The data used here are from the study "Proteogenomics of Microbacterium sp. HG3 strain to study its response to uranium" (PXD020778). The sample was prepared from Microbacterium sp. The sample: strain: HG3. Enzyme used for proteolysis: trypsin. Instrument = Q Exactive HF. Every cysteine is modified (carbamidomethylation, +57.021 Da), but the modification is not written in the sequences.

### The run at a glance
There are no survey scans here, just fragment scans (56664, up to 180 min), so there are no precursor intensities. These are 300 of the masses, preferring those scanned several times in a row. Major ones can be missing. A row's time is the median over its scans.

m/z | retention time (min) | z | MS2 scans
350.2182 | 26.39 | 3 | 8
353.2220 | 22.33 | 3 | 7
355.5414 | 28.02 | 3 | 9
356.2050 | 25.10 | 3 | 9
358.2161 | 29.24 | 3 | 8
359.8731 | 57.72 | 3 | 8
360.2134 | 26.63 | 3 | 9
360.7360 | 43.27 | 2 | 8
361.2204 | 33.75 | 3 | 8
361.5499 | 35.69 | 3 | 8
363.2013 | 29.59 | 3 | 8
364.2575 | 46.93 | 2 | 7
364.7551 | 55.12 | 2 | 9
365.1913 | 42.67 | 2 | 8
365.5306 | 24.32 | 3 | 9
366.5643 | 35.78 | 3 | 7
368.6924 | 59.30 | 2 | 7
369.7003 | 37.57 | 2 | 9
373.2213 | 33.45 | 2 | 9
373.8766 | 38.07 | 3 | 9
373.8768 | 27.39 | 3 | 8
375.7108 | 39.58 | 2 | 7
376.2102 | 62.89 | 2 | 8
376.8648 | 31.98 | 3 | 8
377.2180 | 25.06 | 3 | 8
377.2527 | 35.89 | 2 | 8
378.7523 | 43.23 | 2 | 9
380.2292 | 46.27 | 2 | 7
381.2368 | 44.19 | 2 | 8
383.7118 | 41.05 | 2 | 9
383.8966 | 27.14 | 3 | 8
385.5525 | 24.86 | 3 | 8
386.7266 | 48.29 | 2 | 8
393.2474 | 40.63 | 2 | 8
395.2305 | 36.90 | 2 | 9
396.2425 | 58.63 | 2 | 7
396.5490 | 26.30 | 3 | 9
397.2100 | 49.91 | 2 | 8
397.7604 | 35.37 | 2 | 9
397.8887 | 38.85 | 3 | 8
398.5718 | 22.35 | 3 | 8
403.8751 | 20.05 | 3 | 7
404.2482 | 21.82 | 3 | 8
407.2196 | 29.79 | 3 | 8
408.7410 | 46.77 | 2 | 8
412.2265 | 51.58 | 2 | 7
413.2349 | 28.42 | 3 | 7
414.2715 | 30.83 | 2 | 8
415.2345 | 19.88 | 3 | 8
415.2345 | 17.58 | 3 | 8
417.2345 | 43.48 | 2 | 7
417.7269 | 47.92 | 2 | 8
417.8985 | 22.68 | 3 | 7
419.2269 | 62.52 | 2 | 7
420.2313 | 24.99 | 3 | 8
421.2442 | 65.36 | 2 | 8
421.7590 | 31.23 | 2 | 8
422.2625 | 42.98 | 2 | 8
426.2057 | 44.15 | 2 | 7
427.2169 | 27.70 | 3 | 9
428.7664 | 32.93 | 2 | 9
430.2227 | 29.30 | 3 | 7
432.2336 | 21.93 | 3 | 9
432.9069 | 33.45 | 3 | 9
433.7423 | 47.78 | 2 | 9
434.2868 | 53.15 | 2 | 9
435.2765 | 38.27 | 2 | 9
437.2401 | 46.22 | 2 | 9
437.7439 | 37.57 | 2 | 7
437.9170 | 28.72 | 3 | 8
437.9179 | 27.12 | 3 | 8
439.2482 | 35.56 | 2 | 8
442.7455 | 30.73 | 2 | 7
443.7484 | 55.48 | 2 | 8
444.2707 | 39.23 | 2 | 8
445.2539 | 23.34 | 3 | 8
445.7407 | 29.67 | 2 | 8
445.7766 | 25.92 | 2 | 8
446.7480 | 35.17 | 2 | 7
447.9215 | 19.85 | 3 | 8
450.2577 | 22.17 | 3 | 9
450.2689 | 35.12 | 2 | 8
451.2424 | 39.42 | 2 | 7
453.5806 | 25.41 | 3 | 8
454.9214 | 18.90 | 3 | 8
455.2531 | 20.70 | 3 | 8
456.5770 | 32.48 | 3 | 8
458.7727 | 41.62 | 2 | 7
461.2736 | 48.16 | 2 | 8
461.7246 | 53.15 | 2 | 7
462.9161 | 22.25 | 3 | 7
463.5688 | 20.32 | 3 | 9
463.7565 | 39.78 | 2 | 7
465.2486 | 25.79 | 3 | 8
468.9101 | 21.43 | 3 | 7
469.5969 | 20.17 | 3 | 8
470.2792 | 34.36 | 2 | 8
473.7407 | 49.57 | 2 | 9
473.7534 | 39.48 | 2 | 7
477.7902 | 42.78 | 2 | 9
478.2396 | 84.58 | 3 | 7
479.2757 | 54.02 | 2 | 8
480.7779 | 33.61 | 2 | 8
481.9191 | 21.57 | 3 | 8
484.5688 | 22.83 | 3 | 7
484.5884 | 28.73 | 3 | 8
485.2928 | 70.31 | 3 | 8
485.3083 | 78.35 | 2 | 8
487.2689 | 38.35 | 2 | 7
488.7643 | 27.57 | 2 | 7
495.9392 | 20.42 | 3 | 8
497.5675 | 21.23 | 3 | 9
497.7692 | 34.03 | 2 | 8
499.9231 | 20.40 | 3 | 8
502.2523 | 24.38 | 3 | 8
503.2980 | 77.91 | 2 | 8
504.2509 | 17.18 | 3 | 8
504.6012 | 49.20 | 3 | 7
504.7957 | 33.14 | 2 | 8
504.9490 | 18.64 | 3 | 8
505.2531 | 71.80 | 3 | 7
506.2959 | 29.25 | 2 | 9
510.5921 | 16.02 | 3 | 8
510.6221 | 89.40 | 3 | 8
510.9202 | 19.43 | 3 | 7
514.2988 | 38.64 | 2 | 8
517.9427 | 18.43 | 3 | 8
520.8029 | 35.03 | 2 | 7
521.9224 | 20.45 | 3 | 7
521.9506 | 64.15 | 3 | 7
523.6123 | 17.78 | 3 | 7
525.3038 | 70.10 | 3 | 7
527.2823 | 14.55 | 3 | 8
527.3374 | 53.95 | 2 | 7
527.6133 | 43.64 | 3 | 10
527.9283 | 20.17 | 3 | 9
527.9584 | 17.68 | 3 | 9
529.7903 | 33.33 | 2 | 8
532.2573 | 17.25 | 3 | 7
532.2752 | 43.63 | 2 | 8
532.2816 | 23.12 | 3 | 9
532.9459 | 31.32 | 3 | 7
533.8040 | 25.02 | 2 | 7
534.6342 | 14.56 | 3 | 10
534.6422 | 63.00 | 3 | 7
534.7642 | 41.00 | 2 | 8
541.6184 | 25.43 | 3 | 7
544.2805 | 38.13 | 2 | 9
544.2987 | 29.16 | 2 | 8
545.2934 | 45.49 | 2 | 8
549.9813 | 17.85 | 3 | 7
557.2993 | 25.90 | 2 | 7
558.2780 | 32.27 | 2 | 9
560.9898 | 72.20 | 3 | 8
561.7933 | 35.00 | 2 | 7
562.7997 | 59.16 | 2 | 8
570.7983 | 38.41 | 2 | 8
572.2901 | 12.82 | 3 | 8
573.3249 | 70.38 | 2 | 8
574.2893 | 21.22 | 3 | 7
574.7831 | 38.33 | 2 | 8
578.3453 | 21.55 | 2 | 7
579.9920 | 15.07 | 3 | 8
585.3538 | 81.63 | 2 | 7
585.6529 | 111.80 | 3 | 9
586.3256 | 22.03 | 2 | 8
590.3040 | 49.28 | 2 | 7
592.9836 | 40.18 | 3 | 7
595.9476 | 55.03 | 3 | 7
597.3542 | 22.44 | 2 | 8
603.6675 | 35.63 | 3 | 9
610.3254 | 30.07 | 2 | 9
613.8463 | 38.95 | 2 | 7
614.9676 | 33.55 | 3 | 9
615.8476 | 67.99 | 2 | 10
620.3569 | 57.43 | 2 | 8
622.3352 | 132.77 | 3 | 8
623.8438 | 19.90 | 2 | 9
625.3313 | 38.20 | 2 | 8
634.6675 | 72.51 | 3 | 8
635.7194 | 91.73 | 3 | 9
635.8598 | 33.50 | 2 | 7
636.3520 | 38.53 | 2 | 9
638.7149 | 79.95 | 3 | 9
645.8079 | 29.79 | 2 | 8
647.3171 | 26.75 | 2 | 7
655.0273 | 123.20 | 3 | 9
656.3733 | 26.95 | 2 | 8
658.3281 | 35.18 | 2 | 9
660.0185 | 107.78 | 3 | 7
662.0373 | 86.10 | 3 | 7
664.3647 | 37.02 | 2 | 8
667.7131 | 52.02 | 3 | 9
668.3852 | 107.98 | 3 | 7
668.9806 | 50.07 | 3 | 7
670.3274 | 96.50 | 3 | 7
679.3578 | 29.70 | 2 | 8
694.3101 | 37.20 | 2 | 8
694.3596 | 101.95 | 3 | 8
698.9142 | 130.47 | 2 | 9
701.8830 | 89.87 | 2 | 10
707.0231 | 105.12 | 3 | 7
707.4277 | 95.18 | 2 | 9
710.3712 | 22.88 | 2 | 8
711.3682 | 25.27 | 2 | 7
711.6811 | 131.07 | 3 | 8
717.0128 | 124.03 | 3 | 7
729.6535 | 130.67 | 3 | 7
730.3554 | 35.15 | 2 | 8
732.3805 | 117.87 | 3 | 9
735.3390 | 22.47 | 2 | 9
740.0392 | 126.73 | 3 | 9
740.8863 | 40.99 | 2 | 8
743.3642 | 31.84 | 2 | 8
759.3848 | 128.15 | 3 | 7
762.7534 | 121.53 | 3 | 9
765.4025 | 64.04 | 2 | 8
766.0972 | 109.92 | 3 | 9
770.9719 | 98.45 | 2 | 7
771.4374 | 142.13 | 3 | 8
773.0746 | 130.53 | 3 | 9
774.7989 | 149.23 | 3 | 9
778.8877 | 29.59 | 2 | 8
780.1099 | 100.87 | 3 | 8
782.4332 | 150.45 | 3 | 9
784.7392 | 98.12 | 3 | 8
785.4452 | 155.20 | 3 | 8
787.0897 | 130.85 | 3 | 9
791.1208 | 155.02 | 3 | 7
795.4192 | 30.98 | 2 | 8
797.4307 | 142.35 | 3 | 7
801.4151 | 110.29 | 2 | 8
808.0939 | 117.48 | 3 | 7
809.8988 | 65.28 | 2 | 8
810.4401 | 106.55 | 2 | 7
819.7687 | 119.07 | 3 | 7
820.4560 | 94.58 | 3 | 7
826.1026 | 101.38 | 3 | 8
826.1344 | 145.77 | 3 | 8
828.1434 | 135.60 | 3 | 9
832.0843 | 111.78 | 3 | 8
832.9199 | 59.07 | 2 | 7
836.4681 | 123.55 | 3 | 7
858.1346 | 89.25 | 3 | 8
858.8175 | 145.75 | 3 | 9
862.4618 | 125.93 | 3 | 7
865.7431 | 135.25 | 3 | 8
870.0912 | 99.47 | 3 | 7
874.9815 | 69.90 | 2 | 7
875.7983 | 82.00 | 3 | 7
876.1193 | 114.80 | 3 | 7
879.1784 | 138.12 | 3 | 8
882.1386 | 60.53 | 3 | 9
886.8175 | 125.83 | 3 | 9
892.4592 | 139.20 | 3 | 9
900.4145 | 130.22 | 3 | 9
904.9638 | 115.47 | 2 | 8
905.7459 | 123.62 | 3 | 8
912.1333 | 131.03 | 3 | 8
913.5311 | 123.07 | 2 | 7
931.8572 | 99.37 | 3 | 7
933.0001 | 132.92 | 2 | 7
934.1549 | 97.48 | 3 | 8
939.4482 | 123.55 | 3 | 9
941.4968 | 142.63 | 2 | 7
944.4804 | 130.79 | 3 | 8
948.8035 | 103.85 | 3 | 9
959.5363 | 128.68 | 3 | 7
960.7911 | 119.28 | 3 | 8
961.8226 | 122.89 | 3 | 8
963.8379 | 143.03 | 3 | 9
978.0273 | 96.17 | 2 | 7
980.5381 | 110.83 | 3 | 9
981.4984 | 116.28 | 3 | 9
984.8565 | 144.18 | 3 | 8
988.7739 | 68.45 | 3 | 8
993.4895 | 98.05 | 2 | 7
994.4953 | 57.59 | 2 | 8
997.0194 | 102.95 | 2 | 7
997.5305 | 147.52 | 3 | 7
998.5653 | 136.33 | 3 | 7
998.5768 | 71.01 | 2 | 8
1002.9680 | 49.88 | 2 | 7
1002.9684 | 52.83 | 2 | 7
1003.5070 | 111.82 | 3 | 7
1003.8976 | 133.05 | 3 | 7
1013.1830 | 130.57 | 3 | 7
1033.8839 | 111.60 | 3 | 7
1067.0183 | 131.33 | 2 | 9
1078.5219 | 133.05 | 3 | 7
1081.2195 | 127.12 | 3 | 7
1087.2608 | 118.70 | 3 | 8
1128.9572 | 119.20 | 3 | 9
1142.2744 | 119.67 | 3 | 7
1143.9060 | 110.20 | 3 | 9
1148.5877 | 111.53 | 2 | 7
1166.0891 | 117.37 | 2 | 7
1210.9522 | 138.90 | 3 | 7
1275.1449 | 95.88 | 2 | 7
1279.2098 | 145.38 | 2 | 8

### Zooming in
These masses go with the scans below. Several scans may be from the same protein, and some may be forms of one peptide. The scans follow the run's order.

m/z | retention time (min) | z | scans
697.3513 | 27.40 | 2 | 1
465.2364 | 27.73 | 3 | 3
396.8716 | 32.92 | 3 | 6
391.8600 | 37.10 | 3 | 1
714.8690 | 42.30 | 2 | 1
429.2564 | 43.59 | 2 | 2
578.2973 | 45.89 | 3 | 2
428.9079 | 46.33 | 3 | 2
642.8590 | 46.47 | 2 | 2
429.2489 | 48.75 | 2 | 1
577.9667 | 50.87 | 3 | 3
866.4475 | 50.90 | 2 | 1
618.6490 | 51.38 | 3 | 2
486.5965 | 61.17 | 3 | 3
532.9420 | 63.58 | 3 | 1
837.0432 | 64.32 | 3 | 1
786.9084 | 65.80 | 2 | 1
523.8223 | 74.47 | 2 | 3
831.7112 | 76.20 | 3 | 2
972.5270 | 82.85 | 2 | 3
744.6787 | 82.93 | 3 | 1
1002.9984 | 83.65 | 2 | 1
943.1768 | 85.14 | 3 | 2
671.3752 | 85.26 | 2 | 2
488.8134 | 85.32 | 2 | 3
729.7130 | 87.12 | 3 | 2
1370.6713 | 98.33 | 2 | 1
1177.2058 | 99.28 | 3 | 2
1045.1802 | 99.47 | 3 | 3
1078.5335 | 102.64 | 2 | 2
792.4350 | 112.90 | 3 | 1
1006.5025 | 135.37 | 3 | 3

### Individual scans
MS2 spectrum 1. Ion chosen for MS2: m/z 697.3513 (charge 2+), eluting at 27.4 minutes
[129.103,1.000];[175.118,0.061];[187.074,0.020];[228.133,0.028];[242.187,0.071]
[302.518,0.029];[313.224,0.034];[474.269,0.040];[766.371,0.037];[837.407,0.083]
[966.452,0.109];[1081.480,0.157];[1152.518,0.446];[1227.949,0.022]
Explained peaks: y10+ (1152.52), y9+ (1081.48), y8+ (966.45), y7+ (837.41), b2+ (242.19), y1+ (175.12), y4+ (474.27), y6+ (766.37), b3+ (313.22)
Interpretation: LKADEAYEIGER - 99%
Protein: Pyruvate carboxylase (F6W70_10440, A0AAD3X5Q4, Microbacterium maritypicum)

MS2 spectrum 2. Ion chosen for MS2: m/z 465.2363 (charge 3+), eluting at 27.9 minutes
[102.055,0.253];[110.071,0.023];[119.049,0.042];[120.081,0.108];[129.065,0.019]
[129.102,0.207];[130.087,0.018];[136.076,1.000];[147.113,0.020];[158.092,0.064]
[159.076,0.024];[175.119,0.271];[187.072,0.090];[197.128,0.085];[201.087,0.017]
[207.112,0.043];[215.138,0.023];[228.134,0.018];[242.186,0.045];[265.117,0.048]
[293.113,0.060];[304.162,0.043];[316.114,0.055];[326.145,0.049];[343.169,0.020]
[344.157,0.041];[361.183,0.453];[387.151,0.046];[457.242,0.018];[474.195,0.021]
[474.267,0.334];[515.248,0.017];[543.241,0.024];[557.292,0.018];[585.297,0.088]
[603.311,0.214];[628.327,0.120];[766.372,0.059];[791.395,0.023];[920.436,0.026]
The same neutral mass as scan 1, in a different charge state. The peaks in common include that scan's b2+, y1+, y4+ and y6+.
Explained peaks: imm Y (136.08), y3+ (361.18), y4+ (474.27), y1+ (175.12), imm E (102.06), y5+ (603.31), b6+ (628.33), AD internal (187.07), y5-H2O+ (585.30), y1-NH3+ (158.09), YE internal (293.11), y6+ (766.37), ADE internal (316.11), YE-CO internal (265.12), ADEA internal (387.15), b2+ (242.19), y2+ (304.16), y3-NH3+ (344.16), b8+ (920.44), AD-CO internal (159.08), b7+ (791.40), y3-H2O+ (343.17), y4-NH3+ (457.24), b5+ (557.29), EA internal (201.09)
Interpretation: LKADEAYEIGER - 98%
Protein: Pyruvate carboxylase (F6W70_10440, A0AAD3X5Q4, Microbacterium maritypicum)

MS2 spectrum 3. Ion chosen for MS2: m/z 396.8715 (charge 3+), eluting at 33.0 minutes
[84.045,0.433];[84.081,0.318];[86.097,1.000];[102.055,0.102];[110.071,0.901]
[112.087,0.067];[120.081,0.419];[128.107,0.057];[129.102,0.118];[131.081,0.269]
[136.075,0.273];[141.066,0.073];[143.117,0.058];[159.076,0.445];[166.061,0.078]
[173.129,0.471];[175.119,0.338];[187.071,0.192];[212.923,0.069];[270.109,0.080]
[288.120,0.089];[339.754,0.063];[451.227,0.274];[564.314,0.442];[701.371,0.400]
Explained peaks: imm L/I (86.10), imm H (110.07), b2+ (159.08), y4+ (564.31), imm E-H2O (84.05), imm F (120.08), y5+ (701.37), y1+ (175.12), y3+ (451.23), a2+ (131.08), GE internal (187.07), imm E (102.06), b3+ (288.12), b3-H2O+ (270.11), b2-H2O+ (141.07), imm R-NH3 (112.09)
Interpretation: TGETVHLFER - 99%
Protein: Pyruvate carboxylase (F6W70_10440, A0AAD3X5Q4, Microbacterium maritypicum)

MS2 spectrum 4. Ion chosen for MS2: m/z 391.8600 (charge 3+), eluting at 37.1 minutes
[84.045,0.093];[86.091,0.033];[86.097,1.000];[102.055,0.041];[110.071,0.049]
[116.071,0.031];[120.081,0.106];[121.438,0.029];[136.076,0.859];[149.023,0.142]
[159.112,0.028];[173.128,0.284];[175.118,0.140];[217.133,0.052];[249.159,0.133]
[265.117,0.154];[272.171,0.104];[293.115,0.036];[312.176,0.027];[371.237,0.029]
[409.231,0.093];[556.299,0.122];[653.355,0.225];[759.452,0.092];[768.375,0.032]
Explained peaks: imm L/I (86.10), imm Y (136.08), y5+ (653.36), YE-CO internal (265.12), a2+ (249.16), y4+ (556.30), imm F (120.08), y2+ (272.17), imm E-H2O (84.05), y3+ (409.23), imm H (110.07), imm E (102.06), YE internal (293.12), y6+ (768.38), y1+ (116.07)
Interpretation: LYEDPFHRP - 99%

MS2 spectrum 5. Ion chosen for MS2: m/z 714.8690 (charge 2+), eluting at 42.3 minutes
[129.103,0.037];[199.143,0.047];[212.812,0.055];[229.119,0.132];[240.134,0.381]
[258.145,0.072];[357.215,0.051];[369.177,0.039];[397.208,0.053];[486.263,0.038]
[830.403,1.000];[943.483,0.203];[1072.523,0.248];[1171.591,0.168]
Explained peaks: y7+ (830.40), b3-H2O+ (240.13), y9+ (1072.52), y8+ (943.48), y10+ (1171.59), VE internal (229.12), b3+ (258.15), b4+ (357.22), VV internal (199.14), b5+ (486.26)
Interpretation: ASVVELPAEETQR - 90%

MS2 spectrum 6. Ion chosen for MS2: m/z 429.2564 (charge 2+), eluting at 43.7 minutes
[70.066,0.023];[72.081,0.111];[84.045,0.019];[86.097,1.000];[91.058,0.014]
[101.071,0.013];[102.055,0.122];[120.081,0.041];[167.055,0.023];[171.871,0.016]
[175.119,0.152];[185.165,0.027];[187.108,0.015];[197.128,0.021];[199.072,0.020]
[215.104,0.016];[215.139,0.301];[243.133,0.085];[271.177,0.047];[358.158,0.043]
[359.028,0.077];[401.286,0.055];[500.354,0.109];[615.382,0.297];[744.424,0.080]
Explained peaks: imm L/I (86.10), a2+ (215.14), y5+ (615.38), y1+ (175.12), imm E (102.06), imm V (72.08), y4+ (500.35), b2+ (243.13), y6+ (744.42), y3+ (401.29), y2-NH3+ (271.18), b3+ (358.16), imm E-H2O (84.05), DV internal (215.10), DV-CO internal (187.11)
Interpretation: LEDVILR - 99%

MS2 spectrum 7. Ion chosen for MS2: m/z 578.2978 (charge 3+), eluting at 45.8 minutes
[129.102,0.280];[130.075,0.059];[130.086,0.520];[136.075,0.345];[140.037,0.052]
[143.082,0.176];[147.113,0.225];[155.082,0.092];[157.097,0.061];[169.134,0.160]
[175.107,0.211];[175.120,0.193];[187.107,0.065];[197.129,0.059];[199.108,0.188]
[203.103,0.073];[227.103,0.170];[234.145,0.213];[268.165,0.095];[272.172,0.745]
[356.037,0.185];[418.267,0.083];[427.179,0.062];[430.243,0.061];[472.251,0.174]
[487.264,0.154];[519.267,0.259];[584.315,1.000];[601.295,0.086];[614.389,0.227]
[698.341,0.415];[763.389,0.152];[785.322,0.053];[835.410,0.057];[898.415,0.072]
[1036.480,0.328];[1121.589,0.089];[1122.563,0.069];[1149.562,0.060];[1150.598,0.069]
Explained peaks: y6+ (584.32), imm Y (136.08), b9+ (1036.48), b4+ (519.27), y1+ (175.12), y5+ (487.26), b6+ (763.39), GLP internal (268.17), y4+ (430.24), b10+ (1149.56)
Interpretation: RQYAPFESGLPGPTGR - 90%
Protein: Pyruvate carboxylase (F6W70_10440, A0AAD3X5Q4, Microbacterium maritypicum)

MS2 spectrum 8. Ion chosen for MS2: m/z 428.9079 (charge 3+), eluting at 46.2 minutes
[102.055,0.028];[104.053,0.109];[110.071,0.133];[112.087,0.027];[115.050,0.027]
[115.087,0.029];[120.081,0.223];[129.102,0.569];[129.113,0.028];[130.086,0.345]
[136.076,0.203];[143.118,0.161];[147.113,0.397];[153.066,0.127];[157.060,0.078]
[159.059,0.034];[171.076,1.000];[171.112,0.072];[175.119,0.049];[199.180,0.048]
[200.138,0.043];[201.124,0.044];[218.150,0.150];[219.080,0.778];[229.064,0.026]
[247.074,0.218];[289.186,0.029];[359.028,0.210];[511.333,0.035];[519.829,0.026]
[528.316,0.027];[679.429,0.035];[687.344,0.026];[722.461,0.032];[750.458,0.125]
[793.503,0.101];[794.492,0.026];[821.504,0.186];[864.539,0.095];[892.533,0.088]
Explained peaks: a2+ (219.08), y1-H2O+ (129.10), y1+ (147.11), y1-NH3+ (130.09), b2+ (247.07), y2+ (218.15), imm M (104.05), y2-NH3+ (201.12), y2-H2O+ (200.14), y3+ (289.19), imm R (129.11), imm R-NH3 (112.09), y6+ (528.32), y11++ (519.83), b2-H2O+ (229.06)
Interpretation: DMAGLLRPAAAAK - 90%
Protein: Pyruvate carboxylase (F6W70_10440, A0AAD3X5Q4, Microbacterium maritypicum)

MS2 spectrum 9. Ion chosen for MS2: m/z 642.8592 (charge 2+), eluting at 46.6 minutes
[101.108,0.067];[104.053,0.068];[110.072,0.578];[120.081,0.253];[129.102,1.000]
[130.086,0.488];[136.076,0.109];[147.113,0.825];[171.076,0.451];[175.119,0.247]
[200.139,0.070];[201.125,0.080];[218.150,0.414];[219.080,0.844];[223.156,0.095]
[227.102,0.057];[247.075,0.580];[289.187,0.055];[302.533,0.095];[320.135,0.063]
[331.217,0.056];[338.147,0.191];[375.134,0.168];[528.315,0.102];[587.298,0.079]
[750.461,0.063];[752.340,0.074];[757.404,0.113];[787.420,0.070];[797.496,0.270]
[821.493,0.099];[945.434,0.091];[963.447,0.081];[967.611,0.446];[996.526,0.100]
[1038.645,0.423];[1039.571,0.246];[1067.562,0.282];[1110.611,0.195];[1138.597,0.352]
Same neutral mass as scan 8, at another charge and at about the same time. Recurring here: that scan's b2+, y1+, y2+, y3+ and y6+.
Explained peaks: y1-H2O+ (129.10), a2+ (219.08), y1+ (147.11), b2+ (247.08), y1-NH3+ (130.09), y10+ (967.61), y11+ (1038.65), y2+ (218.15), b12+ (1138.60), b11+ (1067.56), y8+ (797.50), a11+ (1039.57), a12+ (1110.61), b4+ (375.13), b7+ (757.40), y6+ (528.32), b10+ (996.53), y2-NH3+ (201.13), y2-H2O+ (200.14), imm M (104.05), imm K (101.11), y3+ (289.19)
Interpretation: DMAGLLRPAAAAK - 99%
Protein: Pyruvate carboxylase (F6W70_10440, A0AAD3X5Q4, Microbacterium maritypicum)

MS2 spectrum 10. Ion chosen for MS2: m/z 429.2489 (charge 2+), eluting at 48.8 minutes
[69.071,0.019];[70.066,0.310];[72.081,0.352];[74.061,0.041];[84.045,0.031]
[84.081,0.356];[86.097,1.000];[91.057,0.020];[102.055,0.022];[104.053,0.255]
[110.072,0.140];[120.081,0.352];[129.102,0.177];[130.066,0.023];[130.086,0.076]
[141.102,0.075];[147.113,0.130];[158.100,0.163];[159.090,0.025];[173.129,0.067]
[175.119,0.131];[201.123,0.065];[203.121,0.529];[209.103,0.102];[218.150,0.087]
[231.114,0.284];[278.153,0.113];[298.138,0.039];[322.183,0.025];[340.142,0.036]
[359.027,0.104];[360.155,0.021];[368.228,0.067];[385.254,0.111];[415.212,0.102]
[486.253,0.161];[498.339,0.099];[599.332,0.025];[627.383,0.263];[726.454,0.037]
Explained peaks: imm L/I (86.10), a2+ (203.12), imm V (72.08), imm P (70.07), b2+ (231.11), y5+ (627.38), imm M (104.05), y1+ (175.12), y3+ (385.25), y4+ (498.34), y3-NH3+ (368.23), y6+ (726.45), imm E-H2O (84.05), imm E (102.06), b3+ (360.16)
Interpretation: MVEIPIR - 99%

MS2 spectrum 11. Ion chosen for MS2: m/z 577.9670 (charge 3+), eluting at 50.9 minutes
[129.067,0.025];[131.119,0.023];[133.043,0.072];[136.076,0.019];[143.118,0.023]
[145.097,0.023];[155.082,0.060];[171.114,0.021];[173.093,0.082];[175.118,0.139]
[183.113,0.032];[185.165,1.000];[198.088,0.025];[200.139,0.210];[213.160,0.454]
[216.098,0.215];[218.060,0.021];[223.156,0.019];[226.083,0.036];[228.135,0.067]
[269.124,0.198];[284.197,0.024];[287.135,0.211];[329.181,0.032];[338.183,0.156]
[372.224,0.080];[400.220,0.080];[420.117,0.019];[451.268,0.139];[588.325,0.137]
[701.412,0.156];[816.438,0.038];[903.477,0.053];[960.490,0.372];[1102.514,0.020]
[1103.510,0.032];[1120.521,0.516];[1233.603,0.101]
Explained peaks: a2+ (185.17), y9+ (1120.52), b2+ (213.16), y8+ (960.49), TN internal (216.10), ATN internal (287.14), NI-CO internal (200.14), ATN-H2O internal (269.12), y2+ (338.18), y5+ (701.41), y1+ (175.12), y3+ (451.27), y4+ (588.33), y10+ (1233.60), AT internal (173.09), ATNI internal (400.22), imm C(cam) (133.04), NI internal (228.14), AT-H2O internal (155.08), y7+ (903.48), y6+ (816.44), TNI internal (329.18), TN-H2O internal (198.09), b3+ (284.20), AT-CO internal (145.10), VA-CO internal (143.12), CG internal (218.06), VA internal (171.11), y9-H2O+ (1102.51), CGSD internal (420.12), imm Y (136.08)
Interpretation: IVATNICGSDLHIYR - 99%

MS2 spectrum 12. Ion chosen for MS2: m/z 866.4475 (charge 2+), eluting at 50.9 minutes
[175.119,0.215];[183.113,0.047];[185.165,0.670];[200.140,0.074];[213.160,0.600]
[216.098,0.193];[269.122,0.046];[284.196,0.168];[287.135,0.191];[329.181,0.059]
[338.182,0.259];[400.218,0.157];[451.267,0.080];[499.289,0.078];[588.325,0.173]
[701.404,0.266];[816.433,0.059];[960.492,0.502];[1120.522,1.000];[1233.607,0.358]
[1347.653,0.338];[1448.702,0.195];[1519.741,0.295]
The same neutral mass as scan 11, at another charge and at about the same time. Recurring here: that scan's y2+, y3+, y4+, y5+, y6+, y8+, y9+ and y10+.
Explained peaks: y9+ (1120.52), a2+ (185.17), b2+ (213.16), y8+ (960.49), y10+ (1233.61), y11+ (1347.65), y13+ (1519.74), y5+ (701.40), y2+ (338.18), y1+ (175.12), y12+ (1448.70), TN internal (216.10), ATN internal (287.14), y4+ (588.33), b3+ (284.20), ATNI internal (400.22), y3+ (451.27), b5+ (499.29), TNI internal (329.18), y6+ (816.43), ATN-H2O internal (269.12)
Interpretation: IVATNICGSDLHIYR - 99%

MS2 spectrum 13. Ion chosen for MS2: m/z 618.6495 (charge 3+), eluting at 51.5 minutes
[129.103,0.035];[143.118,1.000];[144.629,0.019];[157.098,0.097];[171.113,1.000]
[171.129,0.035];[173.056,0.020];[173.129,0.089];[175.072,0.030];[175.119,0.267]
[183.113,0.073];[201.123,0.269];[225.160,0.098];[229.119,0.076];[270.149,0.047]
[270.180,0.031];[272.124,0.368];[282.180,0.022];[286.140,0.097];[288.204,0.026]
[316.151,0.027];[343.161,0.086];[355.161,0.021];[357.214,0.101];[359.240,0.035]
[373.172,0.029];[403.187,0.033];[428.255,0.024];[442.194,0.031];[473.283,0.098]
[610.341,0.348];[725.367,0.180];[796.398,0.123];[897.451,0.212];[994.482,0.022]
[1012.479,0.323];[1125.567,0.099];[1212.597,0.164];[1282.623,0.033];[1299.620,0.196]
Explained peaks: a2+ (143.12), b2+ (171.11), VGD internal (272.12), y5+ (610.34), y9+ (1012.48), IS internal (201.12), y1+ (175.12), y8+ (897.45), y12+ (1299.62), y6+ (725.37), y11+ (1212.60), y7+ (796.40), y10+ (1125.57), y4+ (473.28), VG internal (157.10), GDI internal (286.14), IS-CO internal (173.13), AVGD internal (343.16), DI internal (229.12), IS-H2O internal (183.11), y3+ (359.24), VG-CO internal (129.10), b3+ (270.18), SS internal (175.07), GDIS internal (373.17), DIS internal (316.15), y2+ (288.20), GD internal (173.06)
Interpretation: VAVGDISSLDTADHNAIR - 99%

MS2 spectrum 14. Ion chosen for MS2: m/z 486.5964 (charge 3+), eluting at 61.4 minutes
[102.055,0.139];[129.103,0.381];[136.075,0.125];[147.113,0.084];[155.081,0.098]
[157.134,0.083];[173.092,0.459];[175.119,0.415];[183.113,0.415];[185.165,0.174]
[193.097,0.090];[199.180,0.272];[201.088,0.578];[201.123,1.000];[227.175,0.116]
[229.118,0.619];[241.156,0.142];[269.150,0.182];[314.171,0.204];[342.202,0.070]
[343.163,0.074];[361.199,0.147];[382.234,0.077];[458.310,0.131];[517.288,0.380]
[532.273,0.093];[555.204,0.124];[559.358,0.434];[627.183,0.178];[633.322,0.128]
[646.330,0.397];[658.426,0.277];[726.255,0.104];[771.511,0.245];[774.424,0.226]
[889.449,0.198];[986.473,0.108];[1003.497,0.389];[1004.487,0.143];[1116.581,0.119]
Explained peaks: a2+ (201.12), b2+ (229.12), y1+ (175.12), y5+ (646.33), y8+ (1003.50), y4+ (517.29), IL-CO internal (199.18), y6+ (774.42), y7+ (889.45), y2+ (361.20), imm E (102.06), y9+ (1116.58), IL internal (227.18), y8-NH3+ (986.47), LND internal (343.16), b3+ (342.20)
Interpretation: LDILNDKEGVWR - 99%
Protein: Succinate dehydrogenase iron-sulfur subunit (NMQ05_06185, A0ACD4B9V7, Microbacterium maritypicum)

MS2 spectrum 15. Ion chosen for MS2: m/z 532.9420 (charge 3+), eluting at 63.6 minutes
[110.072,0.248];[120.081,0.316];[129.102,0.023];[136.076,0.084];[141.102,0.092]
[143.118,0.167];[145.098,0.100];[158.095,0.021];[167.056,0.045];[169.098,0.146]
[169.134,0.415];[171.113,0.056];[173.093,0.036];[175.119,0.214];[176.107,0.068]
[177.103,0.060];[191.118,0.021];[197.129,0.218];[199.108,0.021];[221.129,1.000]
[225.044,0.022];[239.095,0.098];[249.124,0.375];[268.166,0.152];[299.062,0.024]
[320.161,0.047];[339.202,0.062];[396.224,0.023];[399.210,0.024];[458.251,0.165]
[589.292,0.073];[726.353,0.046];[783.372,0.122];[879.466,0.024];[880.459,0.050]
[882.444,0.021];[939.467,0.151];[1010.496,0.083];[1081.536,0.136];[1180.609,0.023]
Explained peaks: a2+ (221.13), PV-CO internal (169.13), b2+ (249.12), imm F (120.08), imm H (110.07), PV internal (197.13), y1+ (175.12), VA-CO internal (143.12), y3+ (458.25), APV internal (268.17), y8+ (939.47), AP internal (169.10), y10+ (1081.54), y6+ (783.37), AP-CO internal (141.10), y9+ (1010.50), y4+ (589.29), APVA internal (339.20), VA internal (171.11), b3+ (320.16), y5+ (726.35), PVAAG internal (396.22), y11+ (1180.61), y7+ (882.44)
Interpretation: TFAPVAAGVGHMPWR - 99%
Protein: a variant or close relative of VTT domain-containing protein (MTE01_20180, A0A4Y3QN41, Microbacterium testaceum)

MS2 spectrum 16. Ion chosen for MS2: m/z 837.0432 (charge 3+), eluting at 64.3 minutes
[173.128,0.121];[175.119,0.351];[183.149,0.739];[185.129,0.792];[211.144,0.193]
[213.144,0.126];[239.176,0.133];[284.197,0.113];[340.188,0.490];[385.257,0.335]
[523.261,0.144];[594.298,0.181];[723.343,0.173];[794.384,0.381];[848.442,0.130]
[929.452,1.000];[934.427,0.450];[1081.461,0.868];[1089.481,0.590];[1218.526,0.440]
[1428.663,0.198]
Explained peaks: y8+ (929.45), b9+ (1081.46), PL-CO internal (183.15), y9+ (1089.48), PLE internal (340.19), b8+ (934.43), y10+ (1218.53), y1+ (175.12), y3+ (385.26), y12+ (1428.66), PL internal (211.14)
Interpretation: DGTEREFVM(+15.99)PLECPECGTPLR - 90%
Probable co-eluting peptide: IAVPNKGSLSETAADM(+15.99)LAEAGYAGR [z=3] - b2+ (185.13), b3+ (284.20), y5+ (523.26), y6+ (594.30), y7+ (723.34), y8+ (794.38)

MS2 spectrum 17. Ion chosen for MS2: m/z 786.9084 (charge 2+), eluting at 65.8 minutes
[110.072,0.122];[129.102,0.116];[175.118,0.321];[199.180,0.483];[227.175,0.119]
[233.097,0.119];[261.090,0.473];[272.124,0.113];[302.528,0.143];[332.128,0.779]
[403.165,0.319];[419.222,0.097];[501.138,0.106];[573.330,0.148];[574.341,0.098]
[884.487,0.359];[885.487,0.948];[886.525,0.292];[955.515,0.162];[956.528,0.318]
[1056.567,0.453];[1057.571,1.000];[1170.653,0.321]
Explained peaks: y10+ isotope (1057.57), y8+ isotope (885.49), b3+ (332.13), b2+ (261.09), y10+ (1056.57), y8+ (884.49), y1+ (175.12), b4+ (403.17), y9+ (955.52), y5+ (573.33), a2+ (233.10), EAA internal (272.12)
Interpretation: MEAAITAPVDGVIER selected as M+1 - 99%
Protein: Pyruvate carboxylase (F6W70_10440, A0AAD3X5Q4, Microbacterium maritypicum)

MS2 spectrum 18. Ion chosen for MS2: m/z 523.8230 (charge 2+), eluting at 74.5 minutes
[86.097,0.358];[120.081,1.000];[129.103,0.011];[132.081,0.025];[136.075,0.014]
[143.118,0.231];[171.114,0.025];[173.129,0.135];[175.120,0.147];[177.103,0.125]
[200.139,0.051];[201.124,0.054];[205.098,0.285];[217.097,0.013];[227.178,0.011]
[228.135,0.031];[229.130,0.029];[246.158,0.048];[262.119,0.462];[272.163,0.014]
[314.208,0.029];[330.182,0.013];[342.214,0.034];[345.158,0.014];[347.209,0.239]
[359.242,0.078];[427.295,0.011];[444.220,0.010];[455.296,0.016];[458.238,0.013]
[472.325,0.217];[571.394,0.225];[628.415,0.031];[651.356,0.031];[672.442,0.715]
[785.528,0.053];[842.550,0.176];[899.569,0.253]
Explained peaks: imm F (120.08), y6+ (672.44), b3+ (262.12), imm L/I (86.10), b2+ (205.10), y9+ (899.57), GL-CO internal (143.12), y5+ (571.39), y4+ (472.33), y8+ (842.55), y1+ (175.12), TV-CO internal (173.13), a2+ (177.10), y3+ (359.24), TV internal (201.12), y7+ (785.53), y2+ (246.16), y3-NH3+ (342.21), GGL internal (228.14), y2-NH3+ (229.13), LTV internal (314.21), GL internal (171.11), y4-NH3+ (455.30), GLT internal (272.16), b5-H2O+ (458.24), LTVI internal (427.30), IL internal (227.18)
Interpretation: FGGLTVILAR - 50% or FGGITVILAR - 50%
The I/L forms fit the peaks equally well.
Protein: VTT domain-containing protein (MTE01_20180, A0A4Y3QN41, Microbacterium testaceum)

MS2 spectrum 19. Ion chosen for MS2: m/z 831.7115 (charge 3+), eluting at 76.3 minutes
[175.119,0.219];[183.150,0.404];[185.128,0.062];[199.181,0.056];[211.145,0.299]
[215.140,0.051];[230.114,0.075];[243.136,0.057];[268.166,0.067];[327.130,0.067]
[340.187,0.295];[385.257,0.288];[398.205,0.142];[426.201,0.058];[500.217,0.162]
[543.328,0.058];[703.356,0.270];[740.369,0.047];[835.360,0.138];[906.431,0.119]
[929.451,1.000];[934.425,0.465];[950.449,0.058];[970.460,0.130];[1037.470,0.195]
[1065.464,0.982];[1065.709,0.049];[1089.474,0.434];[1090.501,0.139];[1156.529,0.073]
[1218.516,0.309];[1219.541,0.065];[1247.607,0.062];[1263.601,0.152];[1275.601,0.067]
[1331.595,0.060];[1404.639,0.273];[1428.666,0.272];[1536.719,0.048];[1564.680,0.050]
Against scan 16, the neutral mass is about 16.00 Da lighter. Recurring here: that scan's b8+, y1+, y3+, y8+, y9+, y10+ and y12+. Shifted by that mass: scan 16's b9+ to 1065.46.
Explained peaks: y8+ (929.45), b9+ (1065.46), b8+ (934.43), y9+ (1089.47), PL-CO internal (183.15), y10+ (1218.52), PL internal (211.15), PLE internal (340.19), y3+ (385.26), b12+ (1404.64), y12+ (1428.67), y6+ (703.36), y1+ (175.12), y17-NH3++ (1037.47), PLEC internal (500.22), b7+ (835.36), a8+ (906.43), b11+ (1275.60), a11+ (1247.61), y11+ (1331.60), y5+ (543.33), LE internal (243.14), LE-CO internal (215.14), b13+ (1564.68)
Interpretation: DGTEREFVMPLECPECGTPLR - 99%

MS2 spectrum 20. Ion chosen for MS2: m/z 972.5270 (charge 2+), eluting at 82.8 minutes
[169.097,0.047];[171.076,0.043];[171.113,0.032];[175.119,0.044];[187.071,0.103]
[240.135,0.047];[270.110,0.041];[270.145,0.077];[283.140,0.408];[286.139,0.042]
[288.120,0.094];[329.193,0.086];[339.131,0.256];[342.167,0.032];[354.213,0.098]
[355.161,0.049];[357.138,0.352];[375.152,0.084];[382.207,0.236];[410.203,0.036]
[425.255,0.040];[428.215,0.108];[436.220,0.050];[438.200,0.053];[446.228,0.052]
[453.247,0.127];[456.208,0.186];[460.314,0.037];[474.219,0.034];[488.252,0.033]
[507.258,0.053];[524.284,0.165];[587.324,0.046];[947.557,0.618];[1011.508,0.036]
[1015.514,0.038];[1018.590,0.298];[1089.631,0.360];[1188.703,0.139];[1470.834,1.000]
Explained peaks: y15+ (1470.83), y9+ (947.56), PGQ internal (283.14), y11+ (1089.63), b4-H2O+ (357.14), y10+ (1018.59), VPGQ internal (382.21), b5-H2O+ (456.21), PGQVAA internal (524.28), y12+ (1188.70), PGQVA internal (453.25), b2+ (187.07), b3+ (288.12), b4+ (375.15), a5+ (446.23), AP internal (169.10), AAP internal (240.14), PFSGVV internal (587.32), b3-H2O+ (270.11), y4+ (460.31), b5+ (474.22), PFSGV internal (488.25), VA internal (171.11)
Interpretation: ADTSVPGQVAAPFSGVVTLK - 90%
Protein: Pyruvate carboxylase (F6W70_10440, A0AAD3X5Q4, Microbacterium maritypicum)

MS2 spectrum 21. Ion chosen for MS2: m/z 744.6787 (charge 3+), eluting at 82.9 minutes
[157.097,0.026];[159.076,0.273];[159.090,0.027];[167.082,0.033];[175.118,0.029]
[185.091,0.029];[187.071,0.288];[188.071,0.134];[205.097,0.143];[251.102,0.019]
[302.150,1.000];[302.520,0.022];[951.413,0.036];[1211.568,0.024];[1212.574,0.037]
Explained peaks: y2+ (302.15), b2+ (187.07), a2+ (159.08), y1+ (205.10), b10+ (951.41), PS-H2O internal (167.08), PS internal (185.09), imm W (159.09), GV internal (157.10), b12+ (1211.57)
Interpretation: GEAGDDIHGVFLKDYEPSPW - 90%

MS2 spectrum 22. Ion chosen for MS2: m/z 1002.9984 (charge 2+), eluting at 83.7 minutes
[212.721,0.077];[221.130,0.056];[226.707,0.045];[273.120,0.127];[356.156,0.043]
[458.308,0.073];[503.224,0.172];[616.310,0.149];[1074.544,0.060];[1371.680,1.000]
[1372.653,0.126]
Explained peaks: y13+ (1371.68), b6-H2O+ (503.22), b7-H2O+ (616.31), SGGA internal (273.12), y4+ (458.31), y10+ (1074.54), a2+ (221.13)
Interpretation: TFSGGALPEAGDDTIDAIVR - 60%

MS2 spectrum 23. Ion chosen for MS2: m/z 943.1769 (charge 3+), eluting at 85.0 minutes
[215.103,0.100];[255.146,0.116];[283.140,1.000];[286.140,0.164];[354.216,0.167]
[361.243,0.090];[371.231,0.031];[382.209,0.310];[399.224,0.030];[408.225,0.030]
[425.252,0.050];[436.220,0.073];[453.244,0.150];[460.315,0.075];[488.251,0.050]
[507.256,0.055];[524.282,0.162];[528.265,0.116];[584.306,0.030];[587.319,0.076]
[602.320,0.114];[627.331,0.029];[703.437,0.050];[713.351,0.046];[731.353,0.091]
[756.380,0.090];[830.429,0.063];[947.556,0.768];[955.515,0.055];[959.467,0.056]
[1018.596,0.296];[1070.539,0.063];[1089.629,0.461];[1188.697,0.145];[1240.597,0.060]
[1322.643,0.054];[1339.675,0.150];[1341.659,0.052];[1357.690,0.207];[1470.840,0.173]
Explained peaks: PGQ internal (283.14), y9+ (947.56), y11+ (1089.63), VPGQ internal (382.21), y10+ (1018.60), b13+ (1357.69), y15+ (1470.84), b3+ (286.14), PGQVAA internal (524.28), PGQVA internal (453.24), b13-H2O+ (1339.68), y12+ (1188.70), b5+ (528.27), b2+ (215.10), b7+ (756.38), y3+ (361.24), PFSGVV internal (587.32), y4+ (460.32), b10+ (1070.54), b12-H2O+ (1240.60), b9+ (955.52), y7+ (703.44), PFSGV internal (488.25), a4+ (371.23), b4+ (399.22), b6+ (627.33)
Interpretation: VDALEVEKADTSVPGQVAAPFSGVVTLK - 50% or VDAIEVEKADTSVPGQVAAPFSGVVTLK - 50%
The I/L forms fit the peaks equally well.
Protein: Pyruvate carboxylase (F6W70_10440, A0AAD3X5Q4, Microbacterium maritypicum)

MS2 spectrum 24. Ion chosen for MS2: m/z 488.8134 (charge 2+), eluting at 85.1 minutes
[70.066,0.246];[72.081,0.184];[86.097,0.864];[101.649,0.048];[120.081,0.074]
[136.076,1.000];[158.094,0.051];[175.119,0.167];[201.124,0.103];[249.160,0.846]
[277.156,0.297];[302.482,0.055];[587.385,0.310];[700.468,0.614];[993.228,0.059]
Explained peaks: imm Y (136.08), imm L/I (86.10), a2+ (249.16), y6+ (700.47), y5+ (587.39), b2+ (277.16), imm V (72.08), y1+ (175.12), LS internal (201.12), y1-NH3+ (158.09)
Interpretation: YLLSLIVR - 90%

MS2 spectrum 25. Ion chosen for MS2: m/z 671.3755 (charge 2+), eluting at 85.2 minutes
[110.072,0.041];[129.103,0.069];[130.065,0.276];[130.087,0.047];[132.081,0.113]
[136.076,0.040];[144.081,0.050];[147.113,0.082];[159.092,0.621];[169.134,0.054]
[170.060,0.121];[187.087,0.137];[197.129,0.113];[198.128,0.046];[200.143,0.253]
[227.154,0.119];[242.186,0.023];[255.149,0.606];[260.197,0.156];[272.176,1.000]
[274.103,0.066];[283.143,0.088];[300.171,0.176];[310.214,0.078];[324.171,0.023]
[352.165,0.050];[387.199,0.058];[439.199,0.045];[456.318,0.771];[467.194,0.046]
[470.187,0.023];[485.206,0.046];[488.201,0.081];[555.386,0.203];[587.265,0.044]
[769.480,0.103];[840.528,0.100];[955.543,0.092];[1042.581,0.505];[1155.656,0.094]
Explained peaks: a2+ (272.18), y4+ (456.32), imm W (159.09), y10+ (1042.58), y5+ (555.39), b2+ (300.17), y2+ (260.20), VP internal (197.13), y7+ (769.48), y8+ (840.53), y11+ (1155.66), y9+ (955.54), y1+ (147.11), PVL internal (310.21), y1-H2O+ (129.10), SDA internal (274.10), b3+ (387.20), VP-CO internal (169.13), y1-NH3+ (130.09), y2-H2O+ (242.19)
Interpretation: WLSDAVDVPVLK - 99%
Protein: ABC transporter substrate-binding protein (PWF71_17150, A0AAJ6AN79, Microbacterium maritypicum)

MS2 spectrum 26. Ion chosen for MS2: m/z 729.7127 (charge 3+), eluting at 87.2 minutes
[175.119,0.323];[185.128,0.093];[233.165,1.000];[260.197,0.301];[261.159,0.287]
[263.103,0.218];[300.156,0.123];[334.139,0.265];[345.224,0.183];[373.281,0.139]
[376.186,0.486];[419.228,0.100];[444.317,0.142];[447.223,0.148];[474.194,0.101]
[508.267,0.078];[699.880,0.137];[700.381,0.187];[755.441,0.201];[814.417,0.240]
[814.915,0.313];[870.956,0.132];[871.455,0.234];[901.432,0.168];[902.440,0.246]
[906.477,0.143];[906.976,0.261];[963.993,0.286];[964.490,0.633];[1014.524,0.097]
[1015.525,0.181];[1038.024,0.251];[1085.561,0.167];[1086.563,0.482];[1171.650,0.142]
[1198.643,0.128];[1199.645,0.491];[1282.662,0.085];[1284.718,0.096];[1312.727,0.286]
Explained peaks: a2+ (233.17), y17++ isotope (964.49), b3+ (376.19), y1+ (175.12), y14++ isotope (814.92), b2+ (261.16), y17++ (963.99), FDA internal (334.14), y16++ isotope (906.98), y14++ (814.42), y15++ isotope (871.46), y7+ (755.44), y12++ isotope (700.38), y3+ (345.22), b4+ (447.22), y16++ (906.48), y12++ (699.88), y15++ (870.96), DAL internal (300.16), a4+ (419.23), y11-NH3+ (1282.66)
Interpretation: IFDALNDVEQMRPAIEAVR - 90%
Protein: Pyruvate carboxylase (F6W70_10440, A0AAD3X5Q4, Microbacterium maritypicum)
Probable co-eluting peptide: SRDDLQSVIALLK [z=2] - y2+ (260.20), y3+ (373.28), y4+ (444.32), b4+ (474.19), b8+ (901.43), b9+ (1014.52), b10+ (1085.56), b11+ (1198.64)

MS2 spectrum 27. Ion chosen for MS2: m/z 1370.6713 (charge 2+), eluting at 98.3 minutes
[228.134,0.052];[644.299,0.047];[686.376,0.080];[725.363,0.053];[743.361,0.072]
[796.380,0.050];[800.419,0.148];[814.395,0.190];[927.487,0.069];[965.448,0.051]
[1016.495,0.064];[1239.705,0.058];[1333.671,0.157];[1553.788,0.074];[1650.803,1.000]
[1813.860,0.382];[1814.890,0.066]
Explained peaks: y15+ (1650.80), y16+ (1813.86), b9+ (814.40), y12+ (1333.67), y7+ (800.42), y6+ (686.38), b8+ (743.36), b10+ (927.49), y9+ (1016.50)
Interpretation: VALESGADAIYPGYGFLSENPELAEK - 90%
Protein: Pyruvate carboxylase (F6W70_10440, A0AAD3X5Q4, Microbacterium maritypicum)

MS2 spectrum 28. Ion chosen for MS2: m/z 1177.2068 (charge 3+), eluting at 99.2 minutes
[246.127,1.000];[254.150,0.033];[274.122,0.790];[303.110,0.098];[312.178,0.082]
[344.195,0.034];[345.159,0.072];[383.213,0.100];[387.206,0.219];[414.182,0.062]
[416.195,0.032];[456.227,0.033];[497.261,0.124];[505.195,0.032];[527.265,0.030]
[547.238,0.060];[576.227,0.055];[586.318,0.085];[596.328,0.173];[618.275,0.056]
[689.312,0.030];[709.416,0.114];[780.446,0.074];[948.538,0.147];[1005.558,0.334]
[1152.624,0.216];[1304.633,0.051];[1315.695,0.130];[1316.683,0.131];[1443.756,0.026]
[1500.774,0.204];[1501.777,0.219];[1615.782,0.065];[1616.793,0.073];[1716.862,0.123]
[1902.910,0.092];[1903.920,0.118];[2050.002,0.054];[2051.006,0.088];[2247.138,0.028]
Explained peaks: a2+ (246.13), b2+ (274.12), y10+ (1005.56), y14+ isotope (1501.78), b3+ (387.21), y11+ (1152.62), y14+ (1500.77), y5+ (596.33), y9+ (948.54), y12+ (1315.70), y4+ (497.26), y16+ (1716.86), y17+ isotope (1903.92), y6+ (709.42), y3+ (383.21), y17+ (1902.91), y18+ isotope (2051.01), y2+ (312.18), y7+ (780.45), y15+ isotope (1616.79), LCA internal (345.16), y15+ (1615.78), b4+ (547.24), b5+ (618.28), y18+ (2050.00), PVF internal (344.20), LCAA internal (416.20), b6+ (689.31), y13+ (1443.76)
Interpretation: CILCAACTSSCPVFWTDGQYFGPAAIVNAHR - 99%
Protein: Succinate dehydrogenase iron-sulfur subunit (NMQ05_06185, A0ACD4B9V7, Microbacterium maritypicum)

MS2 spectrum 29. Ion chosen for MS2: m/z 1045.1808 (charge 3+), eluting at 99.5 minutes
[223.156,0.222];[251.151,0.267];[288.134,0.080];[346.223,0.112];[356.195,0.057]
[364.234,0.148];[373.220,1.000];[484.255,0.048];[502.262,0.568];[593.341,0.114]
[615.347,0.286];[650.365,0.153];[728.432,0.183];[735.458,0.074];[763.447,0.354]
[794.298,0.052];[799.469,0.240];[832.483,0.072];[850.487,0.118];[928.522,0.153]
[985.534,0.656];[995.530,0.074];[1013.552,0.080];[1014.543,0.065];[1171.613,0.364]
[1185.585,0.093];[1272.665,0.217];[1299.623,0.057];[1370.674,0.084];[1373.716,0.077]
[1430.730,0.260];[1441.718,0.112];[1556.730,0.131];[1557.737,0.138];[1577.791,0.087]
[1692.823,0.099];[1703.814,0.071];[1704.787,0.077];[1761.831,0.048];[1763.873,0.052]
Explained peaks: y3+ (373.22), y9+ (985.53), y4+ (502.26), y10+ (1171.61), b8+ (763.45), y5+ (615.35), b2+ (251.15), y13+ (1430.73), y7+ (799.47), a2+ (223.16), y11+ (1272.67), y6+ (728.43), b7+ (650.37), y8+ (928.52), b3+ (364.23), b16+ isotope (1557.74), b16+ (1556.73), b9+ (850.49), b6+ (593.34), b15+ (1441.72), b3-H2O+ (346.22), y15+ (1692.82), b12+ (1185.59), y14+ (1577.79), b14+ (1370.67), b10+ (1013.55), TW internal (288.13), y12+ (1373.72), b10-H2O+ (995.53), b9-H2O+ (832.48), b17+ (1703.81), y3-NH3+ (356.20), b13+ (1299.62), y16+ (1763.87), y4-H2O+ (484.26)
Interpretation: HIITGAGISYGDNAADFGTTWGEALLEPTR - 99%

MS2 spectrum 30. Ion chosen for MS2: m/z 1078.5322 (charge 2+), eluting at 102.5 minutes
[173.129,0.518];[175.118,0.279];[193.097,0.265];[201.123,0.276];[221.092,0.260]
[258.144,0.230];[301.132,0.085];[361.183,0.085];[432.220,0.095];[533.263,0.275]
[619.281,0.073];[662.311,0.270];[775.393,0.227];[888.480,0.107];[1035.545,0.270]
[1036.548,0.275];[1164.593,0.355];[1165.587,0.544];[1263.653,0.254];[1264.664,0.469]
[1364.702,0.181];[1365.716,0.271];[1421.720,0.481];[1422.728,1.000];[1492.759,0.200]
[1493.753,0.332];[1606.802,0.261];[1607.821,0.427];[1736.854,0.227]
Explained peaks: a2+ (173.13), y13+ (1421.72), y10+ (1164.59), y14+ isotope (1493.75), y1+ (175.12), b2+ (201.12), y5+ (533.26), y9+ isotope (1036.55), y12+ isotope (1365.72), y9+ (1035.55), y6+ (662.31), GY-CO internal (193.10), y15+ (1606.80), GY internal (221.09), y11+ (1263.65), b3+ (258.14), y7+ (775.39), y14+ (1492.76), y12+ (1364.70), y8+ (888.48), y4+ (432.22), y3+ (361.18)
Interpretation: SIGYENAGTVEFLLETAGER - 99%
Protein: Pyruvate carboxylase (F6W70_10440, A0AAD3X5Q4, Microbacterium maritypicum)

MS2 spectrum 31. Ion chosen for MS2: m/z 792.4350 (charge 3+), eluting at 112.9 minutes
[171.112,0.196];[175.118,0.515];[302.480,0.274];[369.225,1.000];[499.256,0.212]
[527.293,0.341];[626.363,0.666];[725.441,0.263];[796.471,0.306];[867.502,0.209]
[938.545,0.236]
Explained peaks: y3+ (369.23), y6+ (626.36), y1+ (175.12), y5+ (527.29), y8+ (796.47), y7+ (725.44), y10+ (938.55), b6+ (499.26), y9+ (867.50), b2+ (171.11)
Interpretation: AVADAAGLLPSSVDAVAAAVVSAPPR - 90%

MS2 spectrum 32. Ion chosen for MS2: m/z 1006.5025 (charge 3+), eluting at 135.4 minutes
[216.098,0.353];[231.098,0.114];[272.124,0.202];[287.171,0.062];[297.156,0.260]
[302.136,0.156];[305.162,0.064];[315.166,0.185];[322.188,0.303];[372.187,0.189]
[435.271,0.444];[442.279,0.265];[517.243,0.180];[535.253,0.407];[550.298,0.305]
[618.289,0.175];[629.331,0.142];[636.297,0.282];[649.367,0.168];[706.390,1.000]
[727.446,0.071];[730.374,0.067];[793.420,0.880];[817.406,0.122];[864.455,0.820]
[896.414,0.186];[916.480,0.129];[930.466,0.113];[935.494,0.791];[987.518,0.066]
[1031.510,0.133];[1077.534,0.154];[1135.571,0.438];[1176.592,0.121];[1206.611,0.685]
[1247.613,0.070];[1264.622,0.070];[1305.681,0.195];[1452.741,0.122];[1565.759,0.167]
Explained peaks: y6+ (706.39), y7+ (793.42), y8+ (864.46), y9+ (935.49), y12+ (1206.61), y3+ (435.27), y11+ (1135.57), b5+ (535.25), b2+ (216.10), y4+ (550.30), y2+ (322.19), b6+ (636.30), b3-H2O+ (297.16), AEA internal (272.12), y13+ (1305.68), b4+ (372.19), b8+ (896.41), b3+ (315.17), b5-H2O+ (517.24), b6-H2O+ (618.29), y5+ (649.37), b15+ (1565.76), TEA internal (302.14), PYPTAV internal (629.33), y14+ (1452.74), TE internal (231.10), b12+ (1264.62), y2-NH3+ (305.16), a3+ (287.17)
Interpretation: NTVGYTPYPTAVTEAFVAEAAASGVDIFR - 99%
Protein: Pyruvate carboxylase (F6W70_10440, A0AAD3X5Q4, Microbacterium maritypicum)

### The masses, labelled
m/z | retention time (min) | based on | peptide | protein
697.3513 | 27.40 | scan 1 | LKADEAYEIGER | Pyruvate carboxylase (A0AAD3X5Q4)
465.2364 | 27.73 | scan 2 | LKADEAYEIGER | Pyruvate carboxylase (A0AAD3X5Q4)
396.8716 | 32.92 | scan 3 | TGETVHLFER | Pyruvate carboxylase (A0AAD3X5Q4)
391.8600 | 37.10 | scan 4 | LYEDPFHRP | -
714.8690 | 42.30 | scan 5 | ASVVELPAEETQR | -
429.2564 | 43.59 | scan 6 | LEDVILR | -
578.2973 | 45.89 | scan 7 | RQYAPFESGLPGPTGR | Pyruvate carboxylase (A0AAD3X5Q4)
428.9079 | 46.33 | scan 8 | DMAGLLRPAAAAK | Pyruvate carboxylase (A0AAD3X5Q4)
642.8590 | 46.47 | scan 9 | DMAGLLRPAAAAK | Pyruvate carboxylase (A0AAD3X5Q4)
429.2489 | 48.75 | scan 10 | MVEIPIR | -
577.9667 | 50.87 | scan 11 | IVATNICGSDLHIYR | -
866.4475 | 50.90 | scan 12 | IVATNICGSDLHIYR | -
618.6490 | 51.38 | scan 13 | VAVGDISSLDTADHNAIR | -
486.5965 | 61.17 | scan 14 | LDILNDKEGVWR | Succinate dehydrogenase iron-sulfur subunit (A0ACD4B9V7)
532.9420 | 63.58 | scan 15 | TFAPVAAGVGHMPWR | a variant or close relative of VTT domain-containing protein (A0A4Y3QN41)
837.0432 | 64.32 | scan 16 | DGTEREFVM(+15.99)PLECPECGTPLR | -
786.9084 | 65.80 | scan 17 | MEAAITAPVDGVIER selected as M+1 | Pyruvate carboxylase (A0AAD3X5Q4)
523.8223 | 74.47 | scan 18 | FGGLTVILAR (I or L uncertain) | VTT domain-containing protein (A0A4Y3QN41)
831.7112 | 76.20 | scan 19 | DGTEREFVMPLECPECGTPLR | -
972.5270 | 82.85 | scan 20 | ADTSVPGQVAAPFSGVVTLK | Pyruvate carboxylase (A0AAD3X5Q4)
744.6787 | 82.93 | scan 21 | GEAGDDIHGVFLKDYEPSPW | -
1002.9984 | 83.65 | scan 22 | TFSGGALPEAGDDTIDAIVR (uncertain) | -
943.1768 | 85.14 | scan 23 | VDALEVEKADTSVPGQVAAPFSGVVTLK (I or L uncertain) | Pyruvate carboxylase (A0AAD3X5Q4)
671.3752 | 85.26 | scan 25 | WLSDAVDVPVLK | ABC transporter substrate-binding protein (A0AAJ6AN79)
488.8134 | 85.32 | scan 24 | YLLSLIVR | -
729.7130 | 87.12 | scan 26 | IFDALNDVEQMRPAIEAVR | Pyruvate carboxylase (A0AAD3X5Q4)
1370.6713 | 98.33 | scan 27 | VALESGADAIYPGYGFLSENPELAEK | Pyruvate carboxylase (A0AAD3X5Q4)
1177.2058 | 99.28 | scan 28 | CILCAACTSSCPVFWTDGQYFGPAAIVNAHR | Succinate dehydrogenase iron-sulfur subunit (A0ACD4B9V7)
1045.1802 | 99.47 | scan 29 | HIITGAGISYGDNAADFGTTWGEALLEPTR | -
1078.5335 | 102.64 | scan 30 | SIGYENAGTVEFLLETAGER | Pyruvate carboxylase (A0AAD3X5Q4)
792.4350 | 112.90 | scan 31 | AVADAAGLLPSSVDAVAAAVVSAPPR | -
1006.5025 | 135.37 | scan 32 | NTVGYTPYPTAVTEAFVAEAAASGVDIFR | Pyruvate carboxylase (A0AAD3X5Q4)

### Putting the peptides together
- Scans 1, 2, 3, 7, 8, 9, 17, 20, 23, 26, 27, 30 and 32: 11 peptides of Pyruvate carboxylase (F6W70_10440, A0AAD3X5Q4, Microbacterium maritypicum). These scans cover residues 43-54, 70-95, 218-227, 265-284, 613-660, 709-721, 809-824, 1051-1078 and 1099-1113 of its 1135 residues.
- Scans 14 and 28: 2 peptides of Succinate dehydrogenase iron-sulfur subunit (NMQ05_06185, A0ACD4B9V7, Microbacterium maritypicum). These scans cover residues 167-197 and 211-222 of its 255 residues.
- Scans 15 and 18: 2 peptides of VTT domain-containing protein (MTE01_20180, A0A4Y3QN41, Microbacterium testaceum) or of its close relatives.